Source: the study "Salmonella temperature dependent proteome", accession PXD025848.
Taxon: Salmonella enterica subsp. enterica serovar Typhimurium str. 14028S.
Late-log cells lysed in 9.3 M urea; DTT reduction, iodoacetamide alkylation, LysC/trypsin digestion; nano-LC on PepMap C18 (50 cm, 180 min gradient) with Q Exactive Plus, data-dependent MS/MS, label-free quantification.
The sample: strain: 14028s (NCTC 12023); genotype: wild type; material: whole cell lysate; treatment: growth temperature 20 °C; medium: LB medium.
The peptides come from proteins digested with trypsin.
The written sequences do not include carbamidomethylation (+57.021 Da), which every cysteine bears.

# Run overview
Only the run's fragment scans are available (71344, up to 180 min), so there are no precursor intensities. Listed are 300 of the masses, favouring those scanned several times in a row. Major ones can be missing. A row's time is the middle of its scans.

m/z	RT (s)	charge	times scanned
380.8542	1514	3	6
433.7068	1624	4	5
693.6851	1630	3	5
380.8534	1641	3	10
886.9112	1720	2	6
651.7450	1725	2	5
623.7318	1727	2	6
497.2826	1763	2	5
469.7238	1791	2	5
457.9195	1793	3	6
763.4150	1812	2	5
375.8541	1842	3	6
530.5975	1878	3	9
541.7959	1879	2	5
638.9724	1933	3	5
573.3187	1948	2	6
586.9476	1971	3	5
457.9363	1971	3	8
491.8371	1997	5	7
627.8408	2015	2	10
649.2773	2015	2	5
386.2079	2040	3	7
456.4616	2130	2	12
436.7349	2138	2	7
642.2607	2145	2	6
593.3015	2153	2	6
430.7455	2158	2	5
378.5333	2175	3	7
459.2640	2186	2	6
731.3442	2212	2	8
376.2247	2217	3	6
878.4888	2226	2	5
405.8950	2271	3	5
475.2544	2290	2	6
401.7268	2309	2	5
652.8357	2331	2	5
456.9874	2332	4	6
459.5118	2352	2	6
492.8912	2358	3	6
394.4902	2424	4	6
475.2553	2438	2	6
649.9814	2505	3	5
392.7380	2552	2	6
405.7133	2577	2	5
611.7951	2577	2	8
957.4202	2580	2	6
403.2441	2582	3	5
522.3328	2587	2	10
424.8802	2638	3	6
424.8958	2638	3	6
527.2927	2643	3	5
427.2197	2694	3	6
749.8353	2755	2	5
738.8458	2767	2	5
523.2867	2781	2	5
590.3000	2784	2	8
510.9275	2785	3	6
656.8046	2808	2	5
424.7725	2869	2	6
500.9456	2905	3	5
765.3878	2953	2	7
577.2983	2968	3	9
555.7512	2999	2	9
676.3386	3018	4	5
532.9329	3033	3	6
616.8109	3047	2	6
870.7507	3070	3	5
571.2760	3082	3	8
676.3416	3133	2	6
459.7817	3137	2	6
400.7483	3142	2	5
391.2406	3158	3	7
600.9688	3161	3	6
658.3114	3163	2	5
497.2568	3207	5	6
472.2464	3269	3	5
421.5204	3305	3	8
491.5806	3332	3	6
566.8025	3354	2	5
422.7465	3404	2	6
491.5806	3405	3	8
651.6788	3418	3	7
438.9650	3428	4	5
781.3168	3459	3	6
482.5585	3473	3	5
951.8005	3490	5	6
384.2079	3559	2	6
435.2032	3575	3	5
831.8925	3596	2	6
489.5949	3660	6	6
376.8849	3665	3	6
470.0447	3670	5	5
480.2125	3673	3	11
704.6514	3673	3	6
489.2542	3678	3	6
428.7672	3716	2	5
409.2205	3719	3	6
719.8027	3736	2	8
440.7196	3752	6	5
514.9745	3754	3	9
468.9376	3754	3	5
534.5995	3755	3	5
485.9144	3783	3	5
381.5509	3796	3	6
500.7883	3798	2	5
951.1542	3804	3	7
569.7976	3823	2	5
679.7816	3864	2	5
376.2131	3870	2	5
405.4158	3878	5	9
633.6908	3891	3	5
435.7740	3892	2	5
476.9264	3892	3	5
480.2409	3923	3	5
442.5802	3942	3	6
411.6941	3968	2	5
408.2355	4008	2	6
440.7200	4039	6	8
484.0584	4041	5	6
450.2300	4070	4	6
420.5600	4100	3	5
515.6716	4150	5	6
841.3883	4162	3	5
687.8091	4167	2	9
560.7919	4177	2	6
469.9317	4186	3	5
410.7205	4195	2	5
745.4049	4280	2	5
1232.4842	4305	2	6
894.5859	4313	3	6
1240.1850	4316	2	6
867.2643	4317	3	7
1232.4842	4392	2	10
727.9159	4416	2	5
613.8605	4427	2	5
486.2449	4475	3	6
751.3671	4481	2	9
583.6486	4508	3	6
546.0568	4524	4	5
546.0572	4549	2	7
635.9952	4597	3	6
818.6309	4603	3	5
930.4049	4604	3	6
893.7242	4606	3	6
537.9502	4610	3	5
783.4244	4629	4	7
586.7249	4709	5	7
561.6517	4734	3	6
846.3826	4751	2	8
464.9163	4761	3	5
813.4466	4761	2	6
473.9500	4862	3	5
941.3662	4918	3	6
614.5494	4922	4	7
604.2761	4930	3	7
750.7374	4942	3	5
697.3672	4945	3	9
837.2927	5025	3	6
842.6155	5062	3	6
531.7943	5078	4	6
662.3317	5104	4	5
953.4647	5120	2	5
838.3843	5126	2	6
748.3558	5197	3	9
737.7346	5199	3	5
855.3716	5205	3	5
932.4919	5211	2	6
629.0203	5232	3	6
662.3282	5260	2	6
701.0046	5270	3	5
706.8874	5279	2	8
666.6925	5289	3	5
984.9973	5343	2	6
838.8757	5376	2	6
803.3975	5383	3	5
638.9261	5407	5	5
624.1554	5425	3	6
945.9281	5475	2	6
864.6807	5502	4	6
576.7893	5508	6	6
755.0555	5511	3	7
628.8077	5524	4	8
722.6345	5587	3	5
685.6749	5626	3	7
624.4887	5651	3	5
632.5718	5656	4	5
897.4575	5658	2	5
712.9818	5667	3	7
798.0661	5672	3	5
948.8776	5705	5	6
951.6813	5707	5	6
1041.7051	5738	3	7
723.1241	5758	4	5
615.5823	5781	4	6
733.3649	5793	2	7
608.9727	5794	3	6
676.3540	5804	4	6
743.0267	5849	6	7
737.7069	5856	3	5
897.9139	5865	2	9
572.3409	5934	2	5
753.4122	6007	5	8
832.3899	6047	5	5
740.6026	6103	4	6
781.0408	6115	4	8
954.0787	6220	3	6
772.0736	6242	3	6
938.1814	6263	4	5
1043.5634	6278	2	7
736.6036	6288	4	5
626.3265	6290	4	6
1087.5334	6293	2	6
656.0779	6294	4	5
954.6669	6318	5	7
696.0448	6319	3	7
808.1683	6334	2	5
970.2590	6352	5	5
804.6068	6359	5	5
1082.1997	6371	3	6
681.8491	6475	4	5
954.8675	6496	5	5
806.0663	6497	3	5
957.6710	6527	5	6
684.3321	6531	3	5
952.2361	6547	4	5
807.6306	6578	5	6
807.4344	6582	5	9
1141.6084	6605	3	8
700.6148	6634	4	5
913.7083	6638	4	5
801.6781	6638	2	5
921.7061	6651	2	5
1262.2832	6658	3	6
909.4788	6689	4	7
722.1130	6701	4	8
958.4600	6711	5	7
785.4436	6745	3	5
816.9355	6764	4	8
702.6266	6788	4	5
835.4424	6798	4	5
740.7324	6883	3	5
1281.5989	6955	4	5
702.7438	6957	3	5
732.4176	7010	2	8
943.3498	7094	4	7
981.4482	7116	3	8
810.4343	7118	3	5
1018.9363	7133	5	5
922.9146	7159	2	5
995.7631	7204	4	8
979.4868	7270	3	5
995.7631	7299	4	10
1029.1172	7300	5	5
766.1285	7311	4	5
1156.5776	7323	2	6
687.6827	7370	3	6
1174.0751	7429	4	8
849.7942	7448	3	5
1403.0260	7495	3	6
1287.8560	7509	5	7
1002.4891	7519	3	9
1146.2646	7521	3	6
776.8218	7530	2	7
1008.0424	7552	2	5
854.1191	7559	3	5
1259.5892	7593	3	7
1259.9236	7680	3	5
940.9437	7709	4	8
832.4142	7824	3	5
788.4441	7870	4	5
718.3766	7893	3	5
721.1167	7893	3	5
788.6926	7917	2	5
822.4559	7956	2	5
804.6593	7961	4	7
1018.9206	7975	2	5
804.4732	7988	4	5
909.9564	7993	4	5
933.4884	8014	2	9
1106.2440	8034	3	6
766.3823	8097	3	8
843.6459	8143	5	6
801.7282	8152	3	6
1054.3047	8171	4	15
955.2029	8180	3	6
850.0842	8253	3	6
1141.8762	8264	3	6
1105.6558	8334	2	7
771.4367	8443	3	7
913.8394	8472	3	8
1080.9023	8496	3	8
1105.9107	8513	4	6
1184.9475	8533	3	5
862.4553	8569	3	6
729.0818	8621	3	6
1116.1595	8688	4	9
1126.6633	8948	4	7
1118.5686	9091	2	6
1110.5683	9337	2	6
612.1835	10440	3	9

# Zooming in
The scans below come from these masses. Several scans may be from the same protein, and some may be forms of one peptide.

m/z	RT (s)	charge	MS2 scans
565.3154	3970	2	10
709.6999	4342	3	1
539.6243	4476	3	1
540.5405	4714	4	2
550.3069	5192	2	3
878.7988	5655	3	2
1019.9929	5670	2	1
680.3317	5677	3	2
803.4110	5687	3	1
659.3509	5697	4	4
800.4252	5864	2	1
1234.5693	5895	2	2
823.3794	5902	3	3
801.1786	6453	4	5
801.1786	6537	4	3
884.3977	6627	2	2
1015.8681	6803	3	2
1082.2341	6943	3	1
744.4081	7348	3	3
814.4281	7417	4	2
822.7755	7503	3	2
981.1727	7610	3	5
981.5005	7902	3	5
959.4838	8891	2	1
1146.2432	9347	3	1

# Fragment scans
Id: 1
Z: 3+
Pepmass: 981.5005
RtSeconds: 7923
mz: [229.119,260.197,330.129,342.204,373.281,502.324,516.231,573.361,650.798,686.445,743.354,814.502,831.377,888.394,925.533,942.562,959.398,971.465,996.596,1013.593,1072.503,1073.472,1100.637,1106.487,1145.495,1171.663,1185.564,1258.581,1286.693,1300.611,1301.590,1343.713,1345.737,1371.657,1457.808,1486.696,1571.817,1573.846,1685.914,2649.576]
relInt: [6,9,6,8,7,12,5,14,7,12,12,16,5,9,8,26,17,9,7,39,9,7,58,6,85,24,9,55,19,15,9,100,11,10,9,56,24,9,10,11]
Best candidate: SVN(+0.98)DVKEDEQILDIGDASAQQLAEILK [good, 90%]
Identified fragments: 229.12 = LD internal, 260.20 = y2, 330.13 = VN(+0.98)D internal, 342.20 = ILD internal, 373.28 = y3, 502.32 = y4, 516.23 = b5, 573.36 = y5, 686.45 = y6, 814.50 = y7, 888.39 = b8, 925.53 = y8-NH3, 942.56 = y8, 1013.59 = y9, 1100.64 = y10, 1145.50 = b10, 1171.66 = y11, 1185.56 = b22^2, 1258.58 = b11, 1286.69 = y12, 1343.71 = y13, 1371.66 = b12, 1486.70 = b13, 1571.82 = y15

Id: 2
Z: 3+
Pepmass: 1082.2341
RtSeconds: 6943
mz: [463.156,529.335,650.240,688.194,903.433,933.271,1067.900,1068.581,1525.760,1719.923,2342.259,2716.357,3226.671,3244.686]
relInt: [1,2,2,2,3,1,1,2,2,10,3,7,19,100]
Best candidate: (+43.01)-RLLTTCDIPVPTDVRVATEFSETAPATLK [speculative, 35%]
Identified fragments: 529.34 = y5, 903.43 = b7, 1525.76 = b13, 1719.92 = y16, 2342.26 = y22, 2716.36 = b24, 3244.69 = parent

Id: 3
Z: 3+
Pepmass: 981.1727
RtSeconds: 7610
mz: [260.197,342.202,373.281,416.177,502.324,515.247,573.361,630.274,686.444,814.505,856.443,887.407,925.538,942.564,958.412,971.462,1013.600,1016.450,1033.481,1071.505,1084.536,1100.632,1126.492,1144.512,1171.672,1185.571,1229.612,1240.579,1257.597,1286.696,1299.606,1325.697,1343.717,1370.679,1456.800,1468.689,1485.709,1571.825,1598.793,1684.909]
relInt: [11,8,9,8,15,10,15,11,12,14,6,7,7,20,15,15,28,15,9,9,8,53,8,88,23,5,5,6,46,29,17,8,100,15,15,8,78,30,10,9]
Compared with scan 1, this peptide measures about 0.98 Da lighter. The peaks in common include scan 1's y7, y8, y9, y10, y11, y12, y13 and y15. Shifted by that mass: scan 1's b5 to 515.25, b8 to 887.41, b10 to 1144.51, b11 to 1257.60, b12 to 1370.68.
Best candidate: SVNDVKEDEQILDIGDASAQQLAEILK [firm, 99%]
Identified fragments: 260.20 = y2, 342.20 = ILD internal, 373.28 = y3, 416.18 = b4, 502.32 = y4, 515.25 = b5, 573.36 = y5, 686.44 = y6, 814.51 = y7, 887.41 = b8, 925.54 = y8-NH3, 942.56 = y8, 1013.60 = y9, 1016.45 = b9, 1100.63 = y10, 1126.49 = b10-H2O, 1144.51 = b10, 1171.67 = y11, 1240.58 = b11-NH3, 1257.60 = b11, 1286.70 = y12, 1325.70 = y13-H2O, 1343.72 = y13, 1370.68 = b12, 1456.80 = y14, 1468.69 = b13-NH3, 1485.71 = b13, 1571.83 = y15, 1598.79 = b14, 1684.91 = y16

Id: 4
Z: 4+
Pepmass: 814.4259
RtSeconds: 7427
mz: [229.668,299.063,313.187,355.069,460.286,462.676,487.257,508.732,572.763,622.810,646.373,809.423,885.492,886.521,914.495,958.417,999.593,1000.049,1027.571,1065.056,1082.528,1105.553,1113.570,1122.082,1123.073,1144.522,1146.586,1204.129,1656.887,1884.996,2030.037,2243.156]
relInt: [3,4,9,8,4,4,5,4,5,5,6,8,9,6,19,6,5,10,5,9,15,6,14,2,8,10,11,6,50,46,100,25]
Relative to scan 3, the neutral mass is about 313.18 Da heavier. The peaks in common include scan 3's b10. Shifted by that mass: that scan's y5 to 886.52 (y8 here), y13 to 1656.89 (y16 here), y15 to 1885.00 (y18 here).
Best candidate: SVNDVKEDEQILDIGDASAQQLAEILKNAK [tentative, 60%]
Identified fragments: 313.19 = QLA internal, 460.29 = y4, 508.73 = b9^2, 572.76 = b10^2, 885.49 = y17^2, 886.52 = y8, 1144.52 = b10, 1656.89 = y16, 1885.00 = y18

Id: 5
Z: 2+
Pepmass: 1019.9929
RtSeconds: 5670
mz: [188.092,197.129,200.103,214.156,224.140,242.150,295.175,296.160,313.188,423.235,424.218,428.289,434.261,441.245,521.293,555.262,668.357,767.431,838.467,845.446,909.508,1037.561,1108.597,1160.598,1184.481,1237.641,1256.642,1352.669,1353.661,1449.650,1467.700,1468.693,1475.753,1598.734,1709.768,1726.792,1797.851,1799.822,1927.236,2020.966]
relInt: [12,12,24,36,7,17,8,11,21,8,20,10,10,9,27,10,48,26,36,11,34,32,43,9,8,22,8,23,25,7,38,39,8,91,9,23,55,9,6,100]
Best candidate: QIAQMDDEAQAAVFSSTVK [firm, 99%]
Identified fragments: 200.10 = AQ internal, 214.16 = a2, 224.14 = b2-H2O, 242.15 = b2, 295.18 = b3-H2O, 296.16 = b3-NH3, 313.19 = b3, 423.24 = b4-H2O, 424.22 = b4-NH3, 434.26 = y4, 441.25 = b4, 521.29 = y5, 555.26 = b5-NH3, 668.36 = y6, 767.43 = y7, 838.47 = y8, 909.51 = y9, 1037.56 = y10, 1108.60 = y11, 1184.48 = b11-NH3, 1237.64 = y12, 1352.67 = y13, 1353.66 = y13 isotope, 1467.70 = y14, 1468.69 = y14 isotope, 1598.73 = y15, 1709.77 = y16-NH3, 1726.79 = y16, 1797.85 = y17

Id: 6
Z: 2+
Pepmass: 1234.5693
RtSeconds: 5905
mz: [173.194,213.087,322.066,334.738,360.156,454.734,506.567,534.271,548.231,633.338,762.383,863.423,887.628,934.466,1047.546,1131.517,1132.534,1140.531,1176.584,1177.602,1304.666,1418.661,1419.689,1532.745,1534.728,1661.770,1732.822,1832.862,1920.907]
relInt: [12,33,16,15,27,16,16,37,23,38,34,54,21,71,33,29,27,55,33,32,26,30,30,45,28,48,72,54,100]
Best candidate: STPDFSTAENNQELATEVNCLK [firm, 99%]
Identified fragments: 213.09 = PD internal, 360.16 = PDF internal, 534.27 = y4, 548.23 = b5, 633.34 = y5, 762.38 = y6, 863.42 = y7, 934.47 = y8, 1047.55 = y9, 1131.52 = y20-H2O^2, 1140.53 = y20^2, 1176.58 = y10, 1304.67 = y11, 1532.75 = y13, 1661.77 = y14, 1732.82 = y15, 1920.91 = y17

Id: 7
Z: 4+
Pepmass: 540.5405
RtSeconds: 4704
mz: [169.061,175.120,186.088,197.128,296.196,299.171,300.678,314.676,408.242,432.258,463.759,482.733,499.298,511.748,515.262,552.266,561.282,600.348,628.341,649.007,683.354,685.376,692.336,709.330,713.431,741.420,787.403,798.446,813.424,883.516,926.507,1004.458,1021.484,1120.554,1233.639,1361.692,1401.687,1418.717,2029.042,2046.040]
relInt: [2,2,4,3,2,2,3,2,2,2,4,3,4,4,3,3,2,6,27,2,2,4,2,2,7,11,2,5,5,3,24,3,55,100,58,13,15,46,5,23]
Best candidate: ITRQEIGQIVGCSRETVGR [firm, 99%]
Identified fragments: 175.12 = y1, 186.09 = GQ internal, 197.13 = b2-H2O, 299.17 = IGQ internal, 314.68 = b5^2, 432.26 = y4, 463.76 = b8^2, 482.73 = y8^2, 499.30 = b4, 552.27 = y10-NH3^2, 600.35 = a5, 628.34 = b5, 649.01 = y17^3, 713.43 = a6, 741.42 = b6, 787.40 = y7-NH3, 798.45 = b7, 926.51 = b8, 1004.46 = y9-NH3, 1021.48 = y9, 1120.55 = y10, 1233.64 = y11, 1361.69 = y12, 1401.69 = y13-NH3, 1418.72 = y13, 2029.04 = y18-NH3, 2046.04 = y18

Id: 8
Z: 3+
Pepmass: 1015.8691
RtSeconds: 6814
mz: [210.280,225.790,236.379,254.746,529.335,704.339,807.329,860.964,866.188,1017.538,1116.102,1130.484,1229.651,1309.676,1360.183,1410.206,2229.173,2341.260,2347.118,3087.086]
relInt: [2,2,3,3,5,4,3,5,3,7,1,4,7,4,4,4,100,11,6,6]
Best candidate: LLTTCDIPVPTDVRVATEFSETAPATLK [tentative, 60%]
Identified fragments: 529.34 = y5, 704.34 = b6, 1410.21 = y26^2, 2229.17 = y21

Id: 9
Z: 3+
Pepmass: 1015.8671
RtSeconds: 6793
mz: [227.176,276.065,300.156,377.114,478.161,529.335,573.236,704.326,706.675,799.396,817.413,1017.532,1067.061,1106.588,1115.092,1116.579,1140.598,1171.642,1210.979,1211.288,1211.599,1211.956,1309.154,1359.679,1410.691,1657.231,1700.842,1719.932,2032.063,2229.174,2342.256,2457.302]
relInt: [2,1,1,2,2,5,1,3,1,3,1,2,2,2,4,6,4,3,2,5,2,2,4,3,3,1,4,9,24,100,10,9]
Best candidate: LLTTCDIPVPTDVRVATEFSETAPATLK [good, 90%]
Identified fragments: 227.18 = b2, 276.07 = CD internal, 377.11 = TCD internal, 478.16 = TTCD internal, 529.34 = y5, 704.33 = b6, 799.40 = b7-H2O, 817.41 = b7, 1106.59 = y21-NH3^2, 1115.09 = y21^2, 1171.64 = y22^2, 1309.15 = y24^2, 1359.68 = y25^2, 1719.93 = y16, 2229.17 = y21, 2342.26 = y22, 2457.30 = y23

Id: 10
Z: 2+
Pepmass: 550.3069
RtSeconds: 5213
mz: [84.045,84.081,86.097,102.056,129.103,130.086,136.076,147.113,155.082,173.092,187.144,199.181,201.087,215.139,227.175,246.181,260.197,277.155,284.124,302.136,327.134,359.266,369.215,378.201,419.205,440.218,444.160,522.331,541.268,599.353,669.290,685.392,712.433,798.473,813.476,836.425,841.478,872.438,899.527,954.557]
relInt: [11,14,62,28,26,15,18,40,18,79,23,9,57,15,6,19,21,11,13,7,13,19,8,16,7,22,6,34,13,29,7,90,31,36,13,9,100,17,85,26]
Best candidate: AETLYYIVK [firm, 99%]
Identified fragments: 84.05 = E-H2O immonium, 84.08 = K-NH3 immonium, 86.10 = L/I immonium, 102.06 = E immonium, 129.10 = y1-H2O, 130.09 = y1-NH3, 136.08 = Y immonium, 147.11 = y1, 173.09 = a2, 187.14 = TL-CO internal, 201.09 = b2, 215.14 = TL internal, 246.18 = y2, 277.16 = LY internal, 284.12 = b3-H2O, 302.14 = b3, 327.13 = YY internal, 359.27 = y3, 378.20 = TLY internal, 440.22 = LYY internal, 522.33 = y4, 541.27 = TLYY internal, 685.39 = y5, 798.47 = y6, 836.43 = b7-H2O, 899.53 = y7

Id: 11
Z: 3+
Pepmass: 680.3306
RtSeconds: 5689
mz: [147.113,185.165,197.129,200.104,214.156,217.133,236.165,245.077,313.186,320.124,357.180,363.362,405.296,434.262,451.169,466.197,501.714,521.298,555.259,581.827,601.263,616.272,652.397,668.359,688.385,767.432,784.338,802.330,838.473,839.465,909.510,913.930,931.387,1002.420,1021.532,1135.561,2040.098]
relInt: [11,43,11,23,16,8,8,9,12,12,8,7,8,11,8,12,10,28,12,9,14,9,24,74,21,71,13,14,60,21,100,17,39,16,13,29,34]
Same neutral mass as scan 5, in a different charge state and at about the same time. Shared peaks include scan 5's b3, y4, y5, y6, y7, y8 and y9.
Best candidate: QIAQMDDEAQAAVFSSTVK [firm, 99%]
Identified fragments: 147.11 = y1, 200.10 = AQ internal, 214.16 = a2, 245.08 = DE internal, 313.19 = b3, 434.26 = y4, 521.30 = y5, 555.26 = b5-NH3, 668.36 = y6, 767.43 = y7, 784.34 = b7-H2O, 802.33 = b7, 838.47 = y8, 909.51 = y9, 931.39 = b8, 1002.42 = b9

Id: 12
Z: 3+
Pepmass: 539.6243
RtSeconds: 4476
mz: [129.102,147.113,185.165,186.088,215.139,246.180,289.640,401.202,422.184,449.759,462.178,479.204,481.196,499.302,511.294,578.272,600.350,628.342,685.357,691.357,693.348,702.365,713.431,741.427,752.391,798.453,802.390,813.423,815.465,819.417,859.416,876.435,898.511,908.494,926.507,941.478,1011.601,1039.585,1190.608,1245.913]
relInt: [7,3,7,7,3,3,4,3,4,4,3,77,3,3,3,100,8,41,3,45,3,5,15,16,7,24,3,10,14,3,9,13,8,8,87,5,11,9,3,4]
Against scan 7, this peptide measures about 542.28 Da lighter. The peaks in common include that scan's b4, b5, b6, b7 and b8. Moved by the same mass: that scan's y9 to 479.20 (y4 here), y10 to 578.27 (y5 here), y11 to 691.36 (y6 here), y12 to 819.42 (y7 here), y13 to 876.44 (y8 here).
Best candidate: ITRQEIGQIVGCSR [firm, 99%]
Identified fragments: 186.09 = GQ internal, 215.14 = b2, 289.64 = y5^2, 401.20 = y7-H2O^2, 422.18 = y3, 462.18 = y4-NH3, 479.20 = y4, 499.30 = b4, 511.29 = b9-H2O^2, 578.27 = y5, 600.35 = a5, 628.34 = b5, 691.36 = y6, 693.35 = y12-NH3^2, 713.43 = a6, 741.43 = b6, 752.39 = y13^2, 798.45 = b7, 802.39 = y7-NH3, 819.42 = y7, 859.42 = y8-NH3, 876.44 = y8, 898.51 = a8, 908.49 = b8-H2O, 926.51 = b8, 1011.60 = a9, 1039.59 = b9

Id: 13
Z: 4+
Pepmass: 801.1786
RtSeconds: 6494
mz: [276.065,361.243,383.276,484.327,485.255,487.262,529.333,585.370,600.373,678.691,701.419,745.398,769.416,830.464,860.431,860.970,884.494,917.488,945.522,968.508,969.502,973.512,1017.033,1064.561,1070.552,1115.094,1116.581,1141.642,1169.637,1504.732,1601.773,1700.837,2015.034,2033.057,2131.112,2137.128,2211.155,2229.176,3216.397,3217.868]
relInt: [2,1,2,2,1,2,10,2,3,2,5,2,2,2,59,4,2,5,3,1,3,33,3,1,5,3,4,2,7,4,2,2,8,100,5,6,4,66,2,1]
Compared with scan 9, this peptide measures about 156.11 Da heavier. The peaks in common include scan 9's y5, y21 and y21^2. Moved by the same mass: scan 9's b2 to 383.28 (b3 here), b6 to 860.43 (b7 here), b7 to 973.51 (b8 here).
Best candidate: RLLTTCDIPVPTDVRVATEFSETAPATLK [firm, 99%]
Identified fragments: 276.07 = CD internal, 361.24 = y3, 383.28 = b3, 484.33 = b4, 487.26 = b8^2, 529.33 = y5, 585.37 = b5, 600.37 = y6, 701.42 = y7, 745.40 = b6, 830.46 = y8, 860.43 = b7, 917.49 = y9, 945.52 = b17-H2O^2, 968.51 = y18^2, 973.51 = b8, 1017.03 = y19^2, 1064.56 = y10, 1070.55 = b9, 1115.09 = y21^2, 1141.64 = a10, 1169.64 = b10, 2015.03 = y19-H2O, 2033.06 = y19, 2211.16 = y21-H2O, 2229.18 = y21

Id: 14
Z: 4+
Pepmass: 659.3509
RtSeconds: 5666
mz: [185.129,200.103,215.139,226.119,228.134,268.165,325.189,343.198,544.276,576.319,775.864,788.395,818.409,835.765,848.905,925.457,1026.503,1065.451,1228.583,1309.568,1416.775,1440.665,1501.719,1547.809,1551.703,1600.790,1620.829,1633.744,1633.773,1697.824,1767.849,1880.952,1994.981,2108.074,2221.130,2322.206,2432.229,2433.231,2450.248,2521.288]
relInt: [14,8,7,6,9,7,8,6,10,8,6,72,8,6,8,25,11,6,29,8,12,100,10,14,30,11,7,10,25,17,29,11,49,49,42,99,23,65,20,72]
Best candidate: IAQTLLNLAKQPDAMTHPDGMQIK [firm, 99%]
Identified fragments: 185.13 = b2, 200.10 = AQ internal, 215.14 = TL internal, 226.12 = QP internal, 228.13 = LN internal, 325.19 = QTL-H2O internal, 343.20 = QTL internal, 576.32 = y5, 775.86 = y14-H2O^2, 788.40 = y7, 848.91 = y15^2, 925.46 = y8, 1026.50 = y9, 1228.58 = y11, 1440.67 = y13, 1551.70 = y14-NH3, 1767.85 = y16, 1880.95 = y17, 1994.98 = y18, 2108.07 = y19, 2221.13 = y20, 2322.21 = y21, 2432.23 = y22-H2O, 2433.23 = y22-NH3, 2450.25 = y22, 2521.29 = y23

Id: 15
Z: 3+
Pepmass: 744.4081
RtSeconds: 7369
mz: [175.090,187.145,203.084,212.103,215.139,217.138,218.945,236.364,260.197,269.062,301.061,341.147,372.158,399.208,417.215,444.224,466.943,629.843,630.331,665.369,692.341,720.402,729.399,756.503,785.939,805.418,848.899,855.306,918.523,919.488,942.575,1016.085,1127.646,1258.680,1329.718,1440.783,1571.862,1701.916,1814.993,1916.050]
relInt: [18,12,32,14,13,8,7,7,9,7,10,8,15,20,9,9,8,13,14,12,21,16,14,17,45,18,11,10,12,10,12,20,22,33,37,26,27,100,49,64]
Best candidate: AMLTLMLQAMGQADAGRVILK [firm, 99%]
Identified fragments: 175.09 = a2, 187.15 = y3^2, 203.08 = b2, 215.14 = LT internal, 260.20 = y2, 399.21 = b4-H2O, 417.22 = b4, 444.22 = MLQA internal, 629.84 = y12^2, 665.37 = y13^2, 720.40 = y14-H2O^2, 729.40 = y14^2, 756.50 = y7, 785.94 = y15^2, 942.58 = y9, 1127.65 = y11, 1258.68 = y12, 1329.72 = y13, 1440.78 = y14-NH3, 1701.92 = y16, 1814.99 = y17, 1916.05 = y18

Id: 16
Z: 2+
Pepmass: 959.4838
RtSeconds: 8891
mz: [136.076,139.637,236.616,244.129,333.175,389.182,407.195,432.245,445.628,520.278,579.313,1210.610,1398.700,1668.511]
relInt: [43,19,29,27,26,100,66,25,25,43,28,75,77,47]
Best candidate: (+43.01)-ISYISTGGGAFLEFVEGK [tentative, 40%]
Identified fragments: 136.08 = Y immonium, 244.13 = b2, 333.18 = y3, 389.18 = b3-H2O, 407.20 = b3, 432.25 = y4, 520.28 = b4, 579.31 = y5, 1210.61 = b12, 1398.70 = y14

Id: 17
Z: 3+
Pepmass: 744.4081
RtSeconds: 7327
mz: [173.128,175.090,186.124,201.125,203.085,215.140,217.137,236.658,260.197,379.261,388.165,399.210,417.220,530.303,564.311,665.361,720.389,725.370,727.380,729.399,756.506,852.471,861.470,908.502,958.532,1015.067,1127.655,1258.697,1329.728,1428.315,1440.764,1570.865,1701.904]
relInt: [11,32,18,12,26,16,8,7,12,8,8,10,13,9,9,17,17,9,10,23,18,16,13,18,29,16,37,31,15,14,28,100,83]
The same precursor as scan 15. Shared peaks include scan 15's y2, y7, y11, y12, y13, y13^2, y14^2 and y16.
Best candidate: AMLTLMLQAMGQADAGRVILK [firm, 99%]
Identified fragments: 175.09 = a2, 203.09 = b2, 215.14 = LT internal, 260.20 = y2, 388.17 = QAMG internal, 399.21 = b4-H2O, 417.22 = b4, 530.30 = b5, 665.36 = y13^2, 720.39 = y14-H2O^2, 729.40 = y14^2, 756.51 = y7, 958.53 = y18^2, 1015.07 = y19^2, 1127.66 = y11, 1258.70 = y12, 1329.73 = y13, 1440.76 = y14-NH3, 1570.87 = y15, 1701.90 = y16

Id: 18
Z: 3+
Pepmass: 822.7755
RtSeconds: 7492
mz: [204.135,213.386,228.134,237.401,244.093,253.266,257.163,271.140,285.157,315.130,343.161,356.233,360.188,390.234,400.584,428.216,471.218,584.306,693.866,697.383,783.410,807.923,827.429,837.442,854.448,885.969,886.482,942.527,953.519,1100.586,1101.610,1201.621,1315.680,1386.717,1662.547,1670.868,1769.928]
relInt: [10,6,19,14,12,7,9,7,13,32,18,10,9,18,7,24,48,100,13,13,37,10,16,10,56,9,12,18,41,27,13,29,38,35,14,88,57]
Best candidate: (+43.01)-IADQLIVGGGIANTFVAAQGHSVGK [fair, 80%]
Identified fragments: 204.14 = y2, 228.13 = b2, 244.09 = DQ internal, 271.14 = AAQ internal, 285.16 = GGGI internal, 315.13 = ADQ internal, 343.16 = b3, 390.23 = y4, 428.22 = ADQL internal, 471.22 = b4, 584.31 = b5, 693.87 = y14^2, 697.38 = b6, 783.41 = y8, 827.43 = y18-NH3^2, 854.45 = y9, 953.52 = y10, 1100.59 = y11, 1201.62 = y12, 1315.68 = y13, 1386.72 = y14, 1670.87 = y18, 1769.93 = y19

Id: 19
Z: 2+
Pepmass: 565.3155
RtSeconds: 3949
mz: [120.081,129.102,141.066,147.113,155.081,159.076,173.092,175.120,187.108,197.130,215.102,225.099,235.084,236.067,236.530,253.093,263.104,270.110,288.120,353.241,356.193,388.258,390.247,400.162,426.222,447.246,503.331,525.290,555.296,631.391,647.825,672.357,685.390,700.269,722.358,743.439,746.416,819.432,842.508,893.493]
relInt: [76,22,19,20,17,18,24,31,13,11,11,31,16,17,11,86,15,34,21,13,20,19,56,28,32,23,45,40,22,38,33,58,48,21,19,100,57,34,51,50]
Best candidate: ASEVNQLLQK [good, 85%]
Identified fragments: 129.10 = y1-H2O, 141.07 = b2-H2O, 147.11 = y1, 159.08 = b2, 270.11 = b3-H2O, 288.12 = b3, 356.19 = NQL internal, 388.26 = y3, 743.44 = y6, 842.51 = y7
Likely co-fragmented peptide: EAANSCDQFFVNHR [z=3] - 175.12 = y1, 426.22 = y3, 525.29 = y4, 672.36 = y5, 819.43 = y6

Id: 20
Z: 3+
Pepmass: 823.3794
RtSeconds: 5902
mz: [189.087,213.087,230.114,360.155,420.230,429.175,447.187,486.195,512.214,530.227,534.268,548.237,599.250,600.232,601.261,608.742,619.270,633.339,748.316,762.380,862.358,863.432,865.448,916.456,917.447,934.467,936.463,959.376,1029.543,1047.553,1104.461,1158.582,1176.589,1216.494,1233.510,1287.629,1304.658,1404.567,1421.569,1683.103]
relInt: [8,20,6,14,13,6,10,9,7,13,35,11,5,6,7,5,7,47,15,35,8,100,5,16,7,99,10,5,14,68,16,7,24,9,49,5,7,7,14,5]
Same neutral mass as scan 6, in a different charge state and at about the same time. Recurring here: that scan's y4, y5, y6, y7, y8, y9, y10 and y11.
Best candidate: STPDFSTAENNQELATEVNCLK [firm, 99%]
Identified fragments: 189.09 = b2, 213.09 = PD internal, 360.16 = PDF internal, 420.23 = y3, 429.18 = AENN internal, 447.19 = PDFS internal, 486.20 = ENNQ internal, 530.23 = b5-H2O, 534.27 = y4, 548.24 = b5, 619.27 = PDFSTA internal, 633.34 = y5, 762.38 = y6, 863.43 = y7, 916.46 = y8-H2O, 917.45 = y16^2, 934.47 = y8, 1029.54 = y9-H2O, 1047.55 = y9, 1158.58 = y10-H2O, 1176.59 = y10, 1287.63 = y11-NH3, 1304.66 = y11, 1404.57 = b13-NH3, 1421.57 = b13

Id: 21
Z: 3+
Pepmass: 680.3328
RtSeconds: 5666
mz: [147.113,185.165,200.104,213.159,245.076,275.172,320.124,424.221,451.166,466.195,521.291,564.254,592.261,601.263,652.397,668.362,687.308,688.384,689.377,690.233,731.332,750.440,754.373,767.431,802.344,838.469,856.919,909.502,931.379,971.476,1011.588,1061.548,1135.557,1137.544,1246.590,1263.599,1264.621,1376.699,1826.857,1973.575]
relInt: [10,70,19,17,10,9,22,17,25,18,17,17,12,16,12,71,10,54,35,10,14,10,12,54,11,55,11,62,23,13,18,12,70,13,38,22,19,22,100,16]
The same neutral mass as scan 5, at another charge and at about the same time. Recurring here: that scan's y5, y6, y7, y8 and y9.
Best candidate: QIAQMDDEAQAAVFSSTVK [firm, 99%]
Identified fragments: 147.11 = y1, 424.22 = b4-NH3, 521.29 = y5, 668.36 = y6, 687.31 = b6, 767.43 = y7, 802.34 = b7, 838.47 = y8, 909.50 = y9, 931.38 = b8

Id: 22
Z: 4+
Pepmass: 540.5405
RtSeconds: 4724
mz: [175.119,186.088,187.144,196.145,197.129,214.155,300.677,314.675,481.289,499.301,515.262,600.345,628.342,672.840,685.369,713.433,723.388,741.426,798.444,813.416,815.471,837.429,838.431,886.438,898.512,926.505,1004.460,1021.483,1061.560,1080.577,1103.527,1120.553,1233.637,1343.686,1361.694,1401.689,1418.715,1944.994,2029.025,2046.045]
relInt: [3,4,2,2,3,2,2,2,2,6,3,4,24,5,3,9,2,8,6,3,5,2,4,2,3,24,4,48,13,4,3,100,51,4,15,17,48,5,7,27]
Same precursor as scan 7 and at about the same time. Shared peaks include that scan's b8, y1, y9, y10, y11, y12, y13 and y18.
Best candidate: ITRQEIGQIVGCSRETVGR [firm, 99%]
Identified fragments: 175.12 = y1, 186.09 = GQ internal, 187.14 = a2, 197.13 = b2-H2O, 314.68 = b5^2, 481.29 = b4-H2O, 499.30 = b4, 600.35 = a5, 628.34 = b5, 672.84 = y12-NH3^2, 713.43 = a6, 741.43 = b6, 798.44 = b7, 886.44 = y16-NH3^2, 898.51 = a8, 926.51 = b8, 1004.46 = y9-NH3, 1021.48 = y9, 1103.53 = y10-NH3, 1120.55 = y10, 1233.64 = y11, 1343.69 = y12-H2O, 1361.69 = y12, 1401.69 = y13-NH3, 1418.72 = y13, 1944.99 = y17, 2029.03 = y18-NH3, 2046.05 = y18

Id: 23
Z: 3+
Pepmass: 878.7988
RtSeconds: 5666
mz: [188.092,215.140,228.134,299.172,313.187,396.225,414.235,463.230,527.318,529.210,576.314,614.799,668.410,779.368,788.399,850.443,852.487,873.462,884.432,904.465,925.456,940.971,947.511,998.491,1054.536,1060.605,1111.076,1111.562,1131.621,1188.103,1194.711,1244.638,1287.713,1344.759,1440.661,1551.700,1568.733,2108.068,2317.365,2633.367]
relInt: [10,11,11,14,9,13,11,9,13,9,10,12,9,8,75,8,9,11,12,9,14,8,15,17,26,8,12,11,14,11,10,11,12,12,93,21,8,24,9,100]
The same neutral mass as scan 14, at another charge and at about the same time. The peaks in common include that scan's y5, y7, y8, y13 and y19.
Best candidate: IAQTLLNLAKQPDAMTHPDGMQIK [firm, 99%]
Identified fragments: 215.14 = TL internal, 228.13 = LN internal, 299.17 = NLA internal, 313.19 = b3, 396.23 = b4-H2O, 414.24 = b4, 463.23 = y8^2, 527.32 = b5, 529.21 = PDGMQ internal, 576.31 = y5, 614.80 = y11^2, 788.40 = y7, 884.43 = y16^2, 925.46 = y8, 940.97 = y17^2, 1054.54 = y19^2, 1111.08 = y20^2, 1188.10 = b22^2, 1194.71 = b11, 1244.64 = b23^2, 1440.66 = y13, 1551.70 = y14-NH3, 1568.73 = y14, 2108.07 = y19

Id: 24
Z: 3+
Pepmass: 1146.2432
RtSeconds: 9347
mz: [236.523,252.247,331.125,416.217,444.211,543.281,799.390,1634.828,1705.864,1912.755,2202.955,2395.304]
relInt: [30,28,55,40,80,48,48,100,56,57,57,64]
Best candidate: (+43.01)-GTEIVANAIADSEAFSIAGGGDTLAAIDLFGIADK [tentative, 40%]
Identified fragments: 331.13 = b3, 416.22 = a4, 444.21 = b4, 543.28 = b5, 799.39 = b8

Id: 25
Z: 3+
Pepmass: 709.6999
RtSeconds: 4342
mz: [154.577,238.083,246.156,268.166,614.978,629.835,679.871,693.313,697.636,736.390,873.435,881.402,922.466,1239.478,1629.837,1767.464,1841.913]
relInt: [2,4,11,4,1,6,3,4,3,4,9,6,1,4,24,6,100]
Best candidate: ATLPDSANVASASTIPNRDAR [good, 90%]
Identified fragments: 246.16 = y2, 268.17 = b3-H2O, 629.84 = y12^2, 736.39 = y14^2, 922.47 = b10-H2O, 1629.84 = y16, 1841.91 = y18

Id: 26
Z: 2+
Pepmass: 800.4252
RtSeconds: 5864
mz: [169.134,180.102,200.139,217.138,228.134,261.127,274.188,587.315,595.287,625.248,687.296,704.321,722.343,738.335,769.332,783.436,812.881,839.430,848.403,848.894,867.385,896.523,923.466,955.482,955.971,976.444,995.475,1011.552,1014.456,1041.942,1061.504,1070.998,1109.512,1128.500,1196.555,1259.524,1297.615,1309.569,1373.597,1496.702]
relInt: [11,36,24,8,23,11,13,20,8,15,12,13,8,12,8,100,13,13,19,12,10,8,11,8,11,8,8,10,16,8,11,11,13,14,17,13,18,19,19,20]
Compared with scan 9, this peptide measures about 1445.74 Da lighter. The peaks in common include scan 9's b6. Shifted by that mass: that scan's y16 to 274.19 (y2 here), y21 to 783.44 (y7 here), y22 to 896.52 (y8 here), y23 to 1011.55 (y9 here).
Best candidate: LLTTCDIPVPTDVR [good, 90%]
Identified fragments: 274.19 = y2, 587.32 = y5, 704.32 = b6, 783.44 = y7, 896.52 = y8, 1011.55 = y9
Likely co-fragmented peptide: LM(+15.99)DDTIAQAQTSGEAEKWFDK [z=3] - 261.13 = b2, 595.29 = y4, 923.47 = y7, 1196.56 = y10, 1297.62 = y11, 1496.70 = y13

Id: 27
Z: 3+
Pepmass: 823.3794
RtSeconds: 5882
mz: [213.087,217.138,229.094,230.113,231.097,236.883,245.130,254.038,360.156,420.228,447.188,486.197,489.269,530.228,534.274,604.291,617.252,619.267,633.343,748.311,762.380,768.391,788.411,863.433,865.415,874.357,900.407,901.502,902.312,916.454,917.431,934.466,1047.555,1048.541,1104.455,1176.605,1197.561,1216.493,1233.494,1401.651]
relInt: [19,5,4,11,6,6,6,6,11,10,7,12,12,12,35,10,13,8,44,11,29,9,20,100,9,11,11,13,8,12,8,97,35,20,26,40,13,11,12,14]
The same precursor as scan 20 and at about the same time. The peaks in common include that scan's y4, y5, y6, y7, y8, y9, y10 and y16^2.
Best candidate: STPDFSTAENNQELATEVNCLK [good, 90%]
Identified fragments: 213.09 = PD internal, 229.09 = NN internal, 231.10 = TE internal, 360.16 = PDF internal, 420.23 = y3, 447.19 = PDFS internal, 486.20 = ENNQ internal, 530.23 = b5-H2O, 534.27 = y4, 617.25 = b6-H2O, 633.34 = y5, 762.38 = y6, 863.43 = y7, 916.45 = y8-H2O, 917.43 = y16^2, 934.47 = y8, 1047.56 = y9, 1176.61 = y10

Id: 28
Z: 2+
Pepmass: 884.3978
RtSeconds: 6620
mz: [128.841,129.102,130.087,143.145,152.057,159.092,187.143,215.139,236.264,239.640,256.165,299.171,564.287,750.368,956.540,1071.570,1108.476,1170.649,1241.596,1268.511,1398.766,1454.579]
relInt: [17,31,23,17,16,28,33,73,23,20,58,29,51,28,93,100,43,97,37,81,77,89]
Best candidate: TLVWCDNEWGFANR [good, 90%]
Identified fragments: 159.09 = W immonium, 187.14 = a2, 215.14 = b2, 564.29 = y5, 750.37 = y6, 1108.48 = y9, 1268.51 = y10, 1454.58 = y11

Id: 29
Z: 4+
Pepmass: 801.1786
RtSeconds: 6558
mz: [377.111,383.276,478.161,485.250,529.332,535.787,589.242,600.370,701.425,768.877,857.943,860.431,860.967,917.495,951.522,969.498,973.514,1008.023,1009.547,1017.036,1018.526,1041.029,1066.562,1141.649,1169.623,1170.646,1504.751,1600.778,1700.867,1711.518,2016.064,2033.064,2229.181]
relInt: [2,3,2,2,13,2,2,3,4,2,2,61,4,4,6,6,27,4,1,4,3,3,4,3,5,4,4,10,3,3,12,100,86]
Same precursor as scan 13. The peaks in common include scan 13's b10, y5, y6, y7, y9, y19, y19^2 and y21.
Best candidate: RLLTTCDIPVPTDVRVATEFSETAPATLK [good, 90%]
Identified fragments: 377.11 = TCD internal, 383.28 = b3, 478.16 = TTCD internal, 529.33 = y5, 535.79 = b9^2, 600.37 = y6, 701.43 = y7, 860.43 = b7, 860.97 = b15-NH3^2, 917.50 = y9, 973.51 = b8, 1008.02 = y19-H2O^2, 1017.04 = y19^2, 1066.56 = y20^2, 1169.62 = b10, 2016.06 = y19-NH3, 2033.06 = y19, 2229.18 = y21

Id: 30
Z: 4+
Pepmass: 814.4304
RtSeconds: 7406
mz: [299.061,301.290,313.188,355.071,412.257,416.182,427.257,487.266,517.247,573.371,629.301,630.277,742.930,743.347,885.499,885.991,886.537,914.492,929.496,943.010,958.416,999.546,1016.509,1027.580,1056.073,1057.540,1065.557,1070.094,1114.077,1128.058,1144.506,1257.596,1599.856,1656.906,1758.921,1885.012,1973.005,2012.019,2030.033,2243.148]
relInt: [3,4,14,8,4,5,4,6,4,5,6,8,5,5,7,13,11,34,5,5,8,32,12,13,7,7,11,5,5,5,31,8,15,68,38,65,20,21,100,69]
Relative to scan 3, this peptide measures about 313.20 Da heavier. Recurring here: scan 3's b4, b10 and b11. Moved by the same mass: that scan's y5 to 886.54 (y8 here), y13 to 1656.91 (y16 here), y15 to 1885.01 (y18 here).
Best candidate: SVNDVKEDEQILDIGDASAQQLAEILKNAK [good, 90%]
Identified fragments: 416.18 = b4, 427.26 = LAEI internal, 573.37 = y5, 629.30 = b11^2, 742.93 = y14^2, 743.35 = b13^2, 885.50 = y17^2, 886.54 = y8, 943.01 = y18^2, 999.55 = y19^2, 1056.07 = y20^2, 1144.51 = b10, 1257.60 = b11, 1599.86 = y15, 1656.91 = y16, 1885.01 = y18
Likely co-fragmented peptide: VVNVGDVVEVMVLDIDEERRR [z=3] - 313.19 = b3, 412.26 = b4, 1758.92 = y14, 1973.01 = y16, 2030.03 = y17, 2243.15 = y19

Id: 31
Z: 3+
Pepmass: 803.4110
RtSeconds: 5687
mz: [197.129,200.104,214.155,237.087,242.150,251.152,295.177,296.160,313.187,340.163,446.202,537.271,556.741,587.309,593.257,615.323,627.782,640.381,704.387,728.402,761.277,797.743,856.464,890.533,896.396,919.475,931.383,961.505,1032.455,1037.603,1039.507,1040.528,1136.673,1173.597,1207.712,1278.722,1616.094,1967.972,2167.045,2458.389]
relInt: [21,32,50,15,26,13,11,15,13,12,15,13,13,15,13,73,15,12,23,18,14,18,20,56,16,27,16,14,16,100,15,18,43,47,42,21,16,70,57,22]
Compared with scan 21, this peptide measures about 369.23 Da heavier. Recurring here: that scan's b8. Moved by the same mass: that scan's y5 to 890.53 (y8 here), y6 to 1037.60 (y9 here), y7 to 1136.67 (y10 here), y8 to 1207.71 (y11 here).
Best candidate: QIAQMDDEAQAAVFSSTVKQIK [good, 90%]
Identified fragments: 200.10 = AQ internal, 214.16 = a2, 242.15 = b2, 295.18 = b3-H2O, 296.16 = b3-NH3, 313.19 = b3, 797.74 = parent-NH3^3, 890.53 = y8, 931.38 = b8, 1037.60 = y9, 1039.51 = y19-H2O^2, 1136.67 = y10, 1207.71 = y11, 1967.97 = y18, 2167.05 = y20

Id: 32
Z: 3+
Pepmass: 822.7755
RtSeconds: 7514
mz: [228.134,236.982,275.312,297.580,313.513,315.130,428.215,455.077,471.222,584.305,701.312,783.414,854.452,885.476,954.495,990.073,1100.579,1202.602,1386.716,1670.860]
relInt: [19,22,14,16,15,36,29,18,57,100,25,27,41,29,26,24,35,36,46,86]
Best candidate: (+43.01)-IADQLIVGGGIANTFVAAQGHSVGK [speculative, 30%]
Identified fragments: 228.13 = b2, 315.13 = ADQ internal, 428.22 = ADQL internal, 471.22 = b4, 584.31 = b5, 783.41 = y8, 854.45 = y9, 885.48 = y19^2, 1100.58 = y11, 1386.72 = y14, 1670.86 = y18

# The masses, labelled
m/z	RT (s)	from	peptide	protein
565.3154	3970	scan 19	ASEVNQLLQK	epd
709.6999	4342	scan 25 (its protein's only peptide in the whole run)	ATLPDSANVASASTIPNRDAR	ybjP (rests on one peptide)
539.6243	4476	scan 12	ITRQEIGQIVGCSR	crp
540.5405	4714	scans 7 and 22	ITRQEIGQIVGCSRETVGR	crp
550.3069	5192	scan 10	AETLYYIVK	crp
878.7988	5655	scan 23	IAQTLLNLAKQPDAMTHPDGMQIK	crp
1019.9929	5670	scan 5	QIAQMDDEAQAAVFSSTVK	yecF
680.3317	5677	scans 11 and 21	QIAQMDDEAQAAVFSSTVK	yecF
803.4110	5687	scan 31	QIAQMDDEAQAAVFSSTVKQIK	yecF
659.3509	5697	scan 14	IAQTLLNLAKQPDAMTHPDGMQIK	crp
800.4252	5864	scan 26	LLTTCDIPVPTDVR	pgk
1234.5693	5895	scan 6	STPDFSTAENNQELATEVNCLK	yecF
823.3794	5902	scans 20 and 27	STPDFSTAENNQELATEVNCLK	yecF
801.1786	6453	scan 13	RLLTTCDIPVPTDVRVATEFSETAPATLK	pgk
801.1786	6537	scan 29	RLLTTCDIPVPTDVRVATEFSETAPATLK	pgk
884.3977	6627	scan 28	TLVWCDNEWGFANR	epd
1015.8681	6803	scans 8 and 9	LLTTCDIPVPTDVRVATEFSETAPATLK	pgk
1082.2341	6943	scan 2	(+43.01)-RLLTTCDIPVPTDVRVATEFSETAPATLK (only a guess)	pgk, if the peptide is right
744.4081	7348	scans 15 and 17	AMLTLMLQAMGQADAGRVILK	yecF
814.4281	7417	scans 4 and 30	SVNDVKEDEQILDIGDASAQQLAEILKNAK	pgk
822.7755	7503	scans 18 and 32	(+43.01)-IADQLIVGGGIANTFVAAQGHSVGK (uncertain)	pgk, if the peptide is right
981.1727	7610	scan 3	SVNDVKEDEQILDIGDASAQQLAEILK	pgk
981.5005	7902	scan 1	SVN(+0.98)DVKEDEQILDIGDASAQQLAEILK	pgk
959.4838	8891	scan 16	(+43.01)-ISYISTGGGAFLEFVEGK (only a guess)	pgk, if the peptide is right
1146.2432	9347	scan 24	(+43.01)-GTEIVANAIADSEAFSIAGGGDTLAAIDLFGIADK (only a guess)	pgk, if the peptide is right

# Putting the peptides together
- Scans 1, 3, 9, 13, 26, 29 and 30: 5 peptides of Phosphoglycerate kinase (pgk, P65702). These scans cover residues 244-302 of its 387 residues. Scans 2, 4, 8, 16, 18, 24 and 32 may belong here too.
- Scans 5, 6, 11, 15, 17, 20, 21, 27 and 31: 4 peptides of DUF2594 family protein (yecF, A0A0F6B2T1). These scans cover residues 2-44 and 48-69 of its 74 residues.
- Scans 7, 10, 12, 14, 22 and 23: 4 peptides of cAMP-activated global transcriptional regulator CRP (crp, P0A2T6). These scans cover residues 37-45 and 144-186 of its 210 residues.
- Scans 19 and 28: 2 peptides of D-erythrose-4-phosphate dehydrogenase (epd, Q7CPU5). These scans cover residues 257-266 and 312-325 of its 348 residues.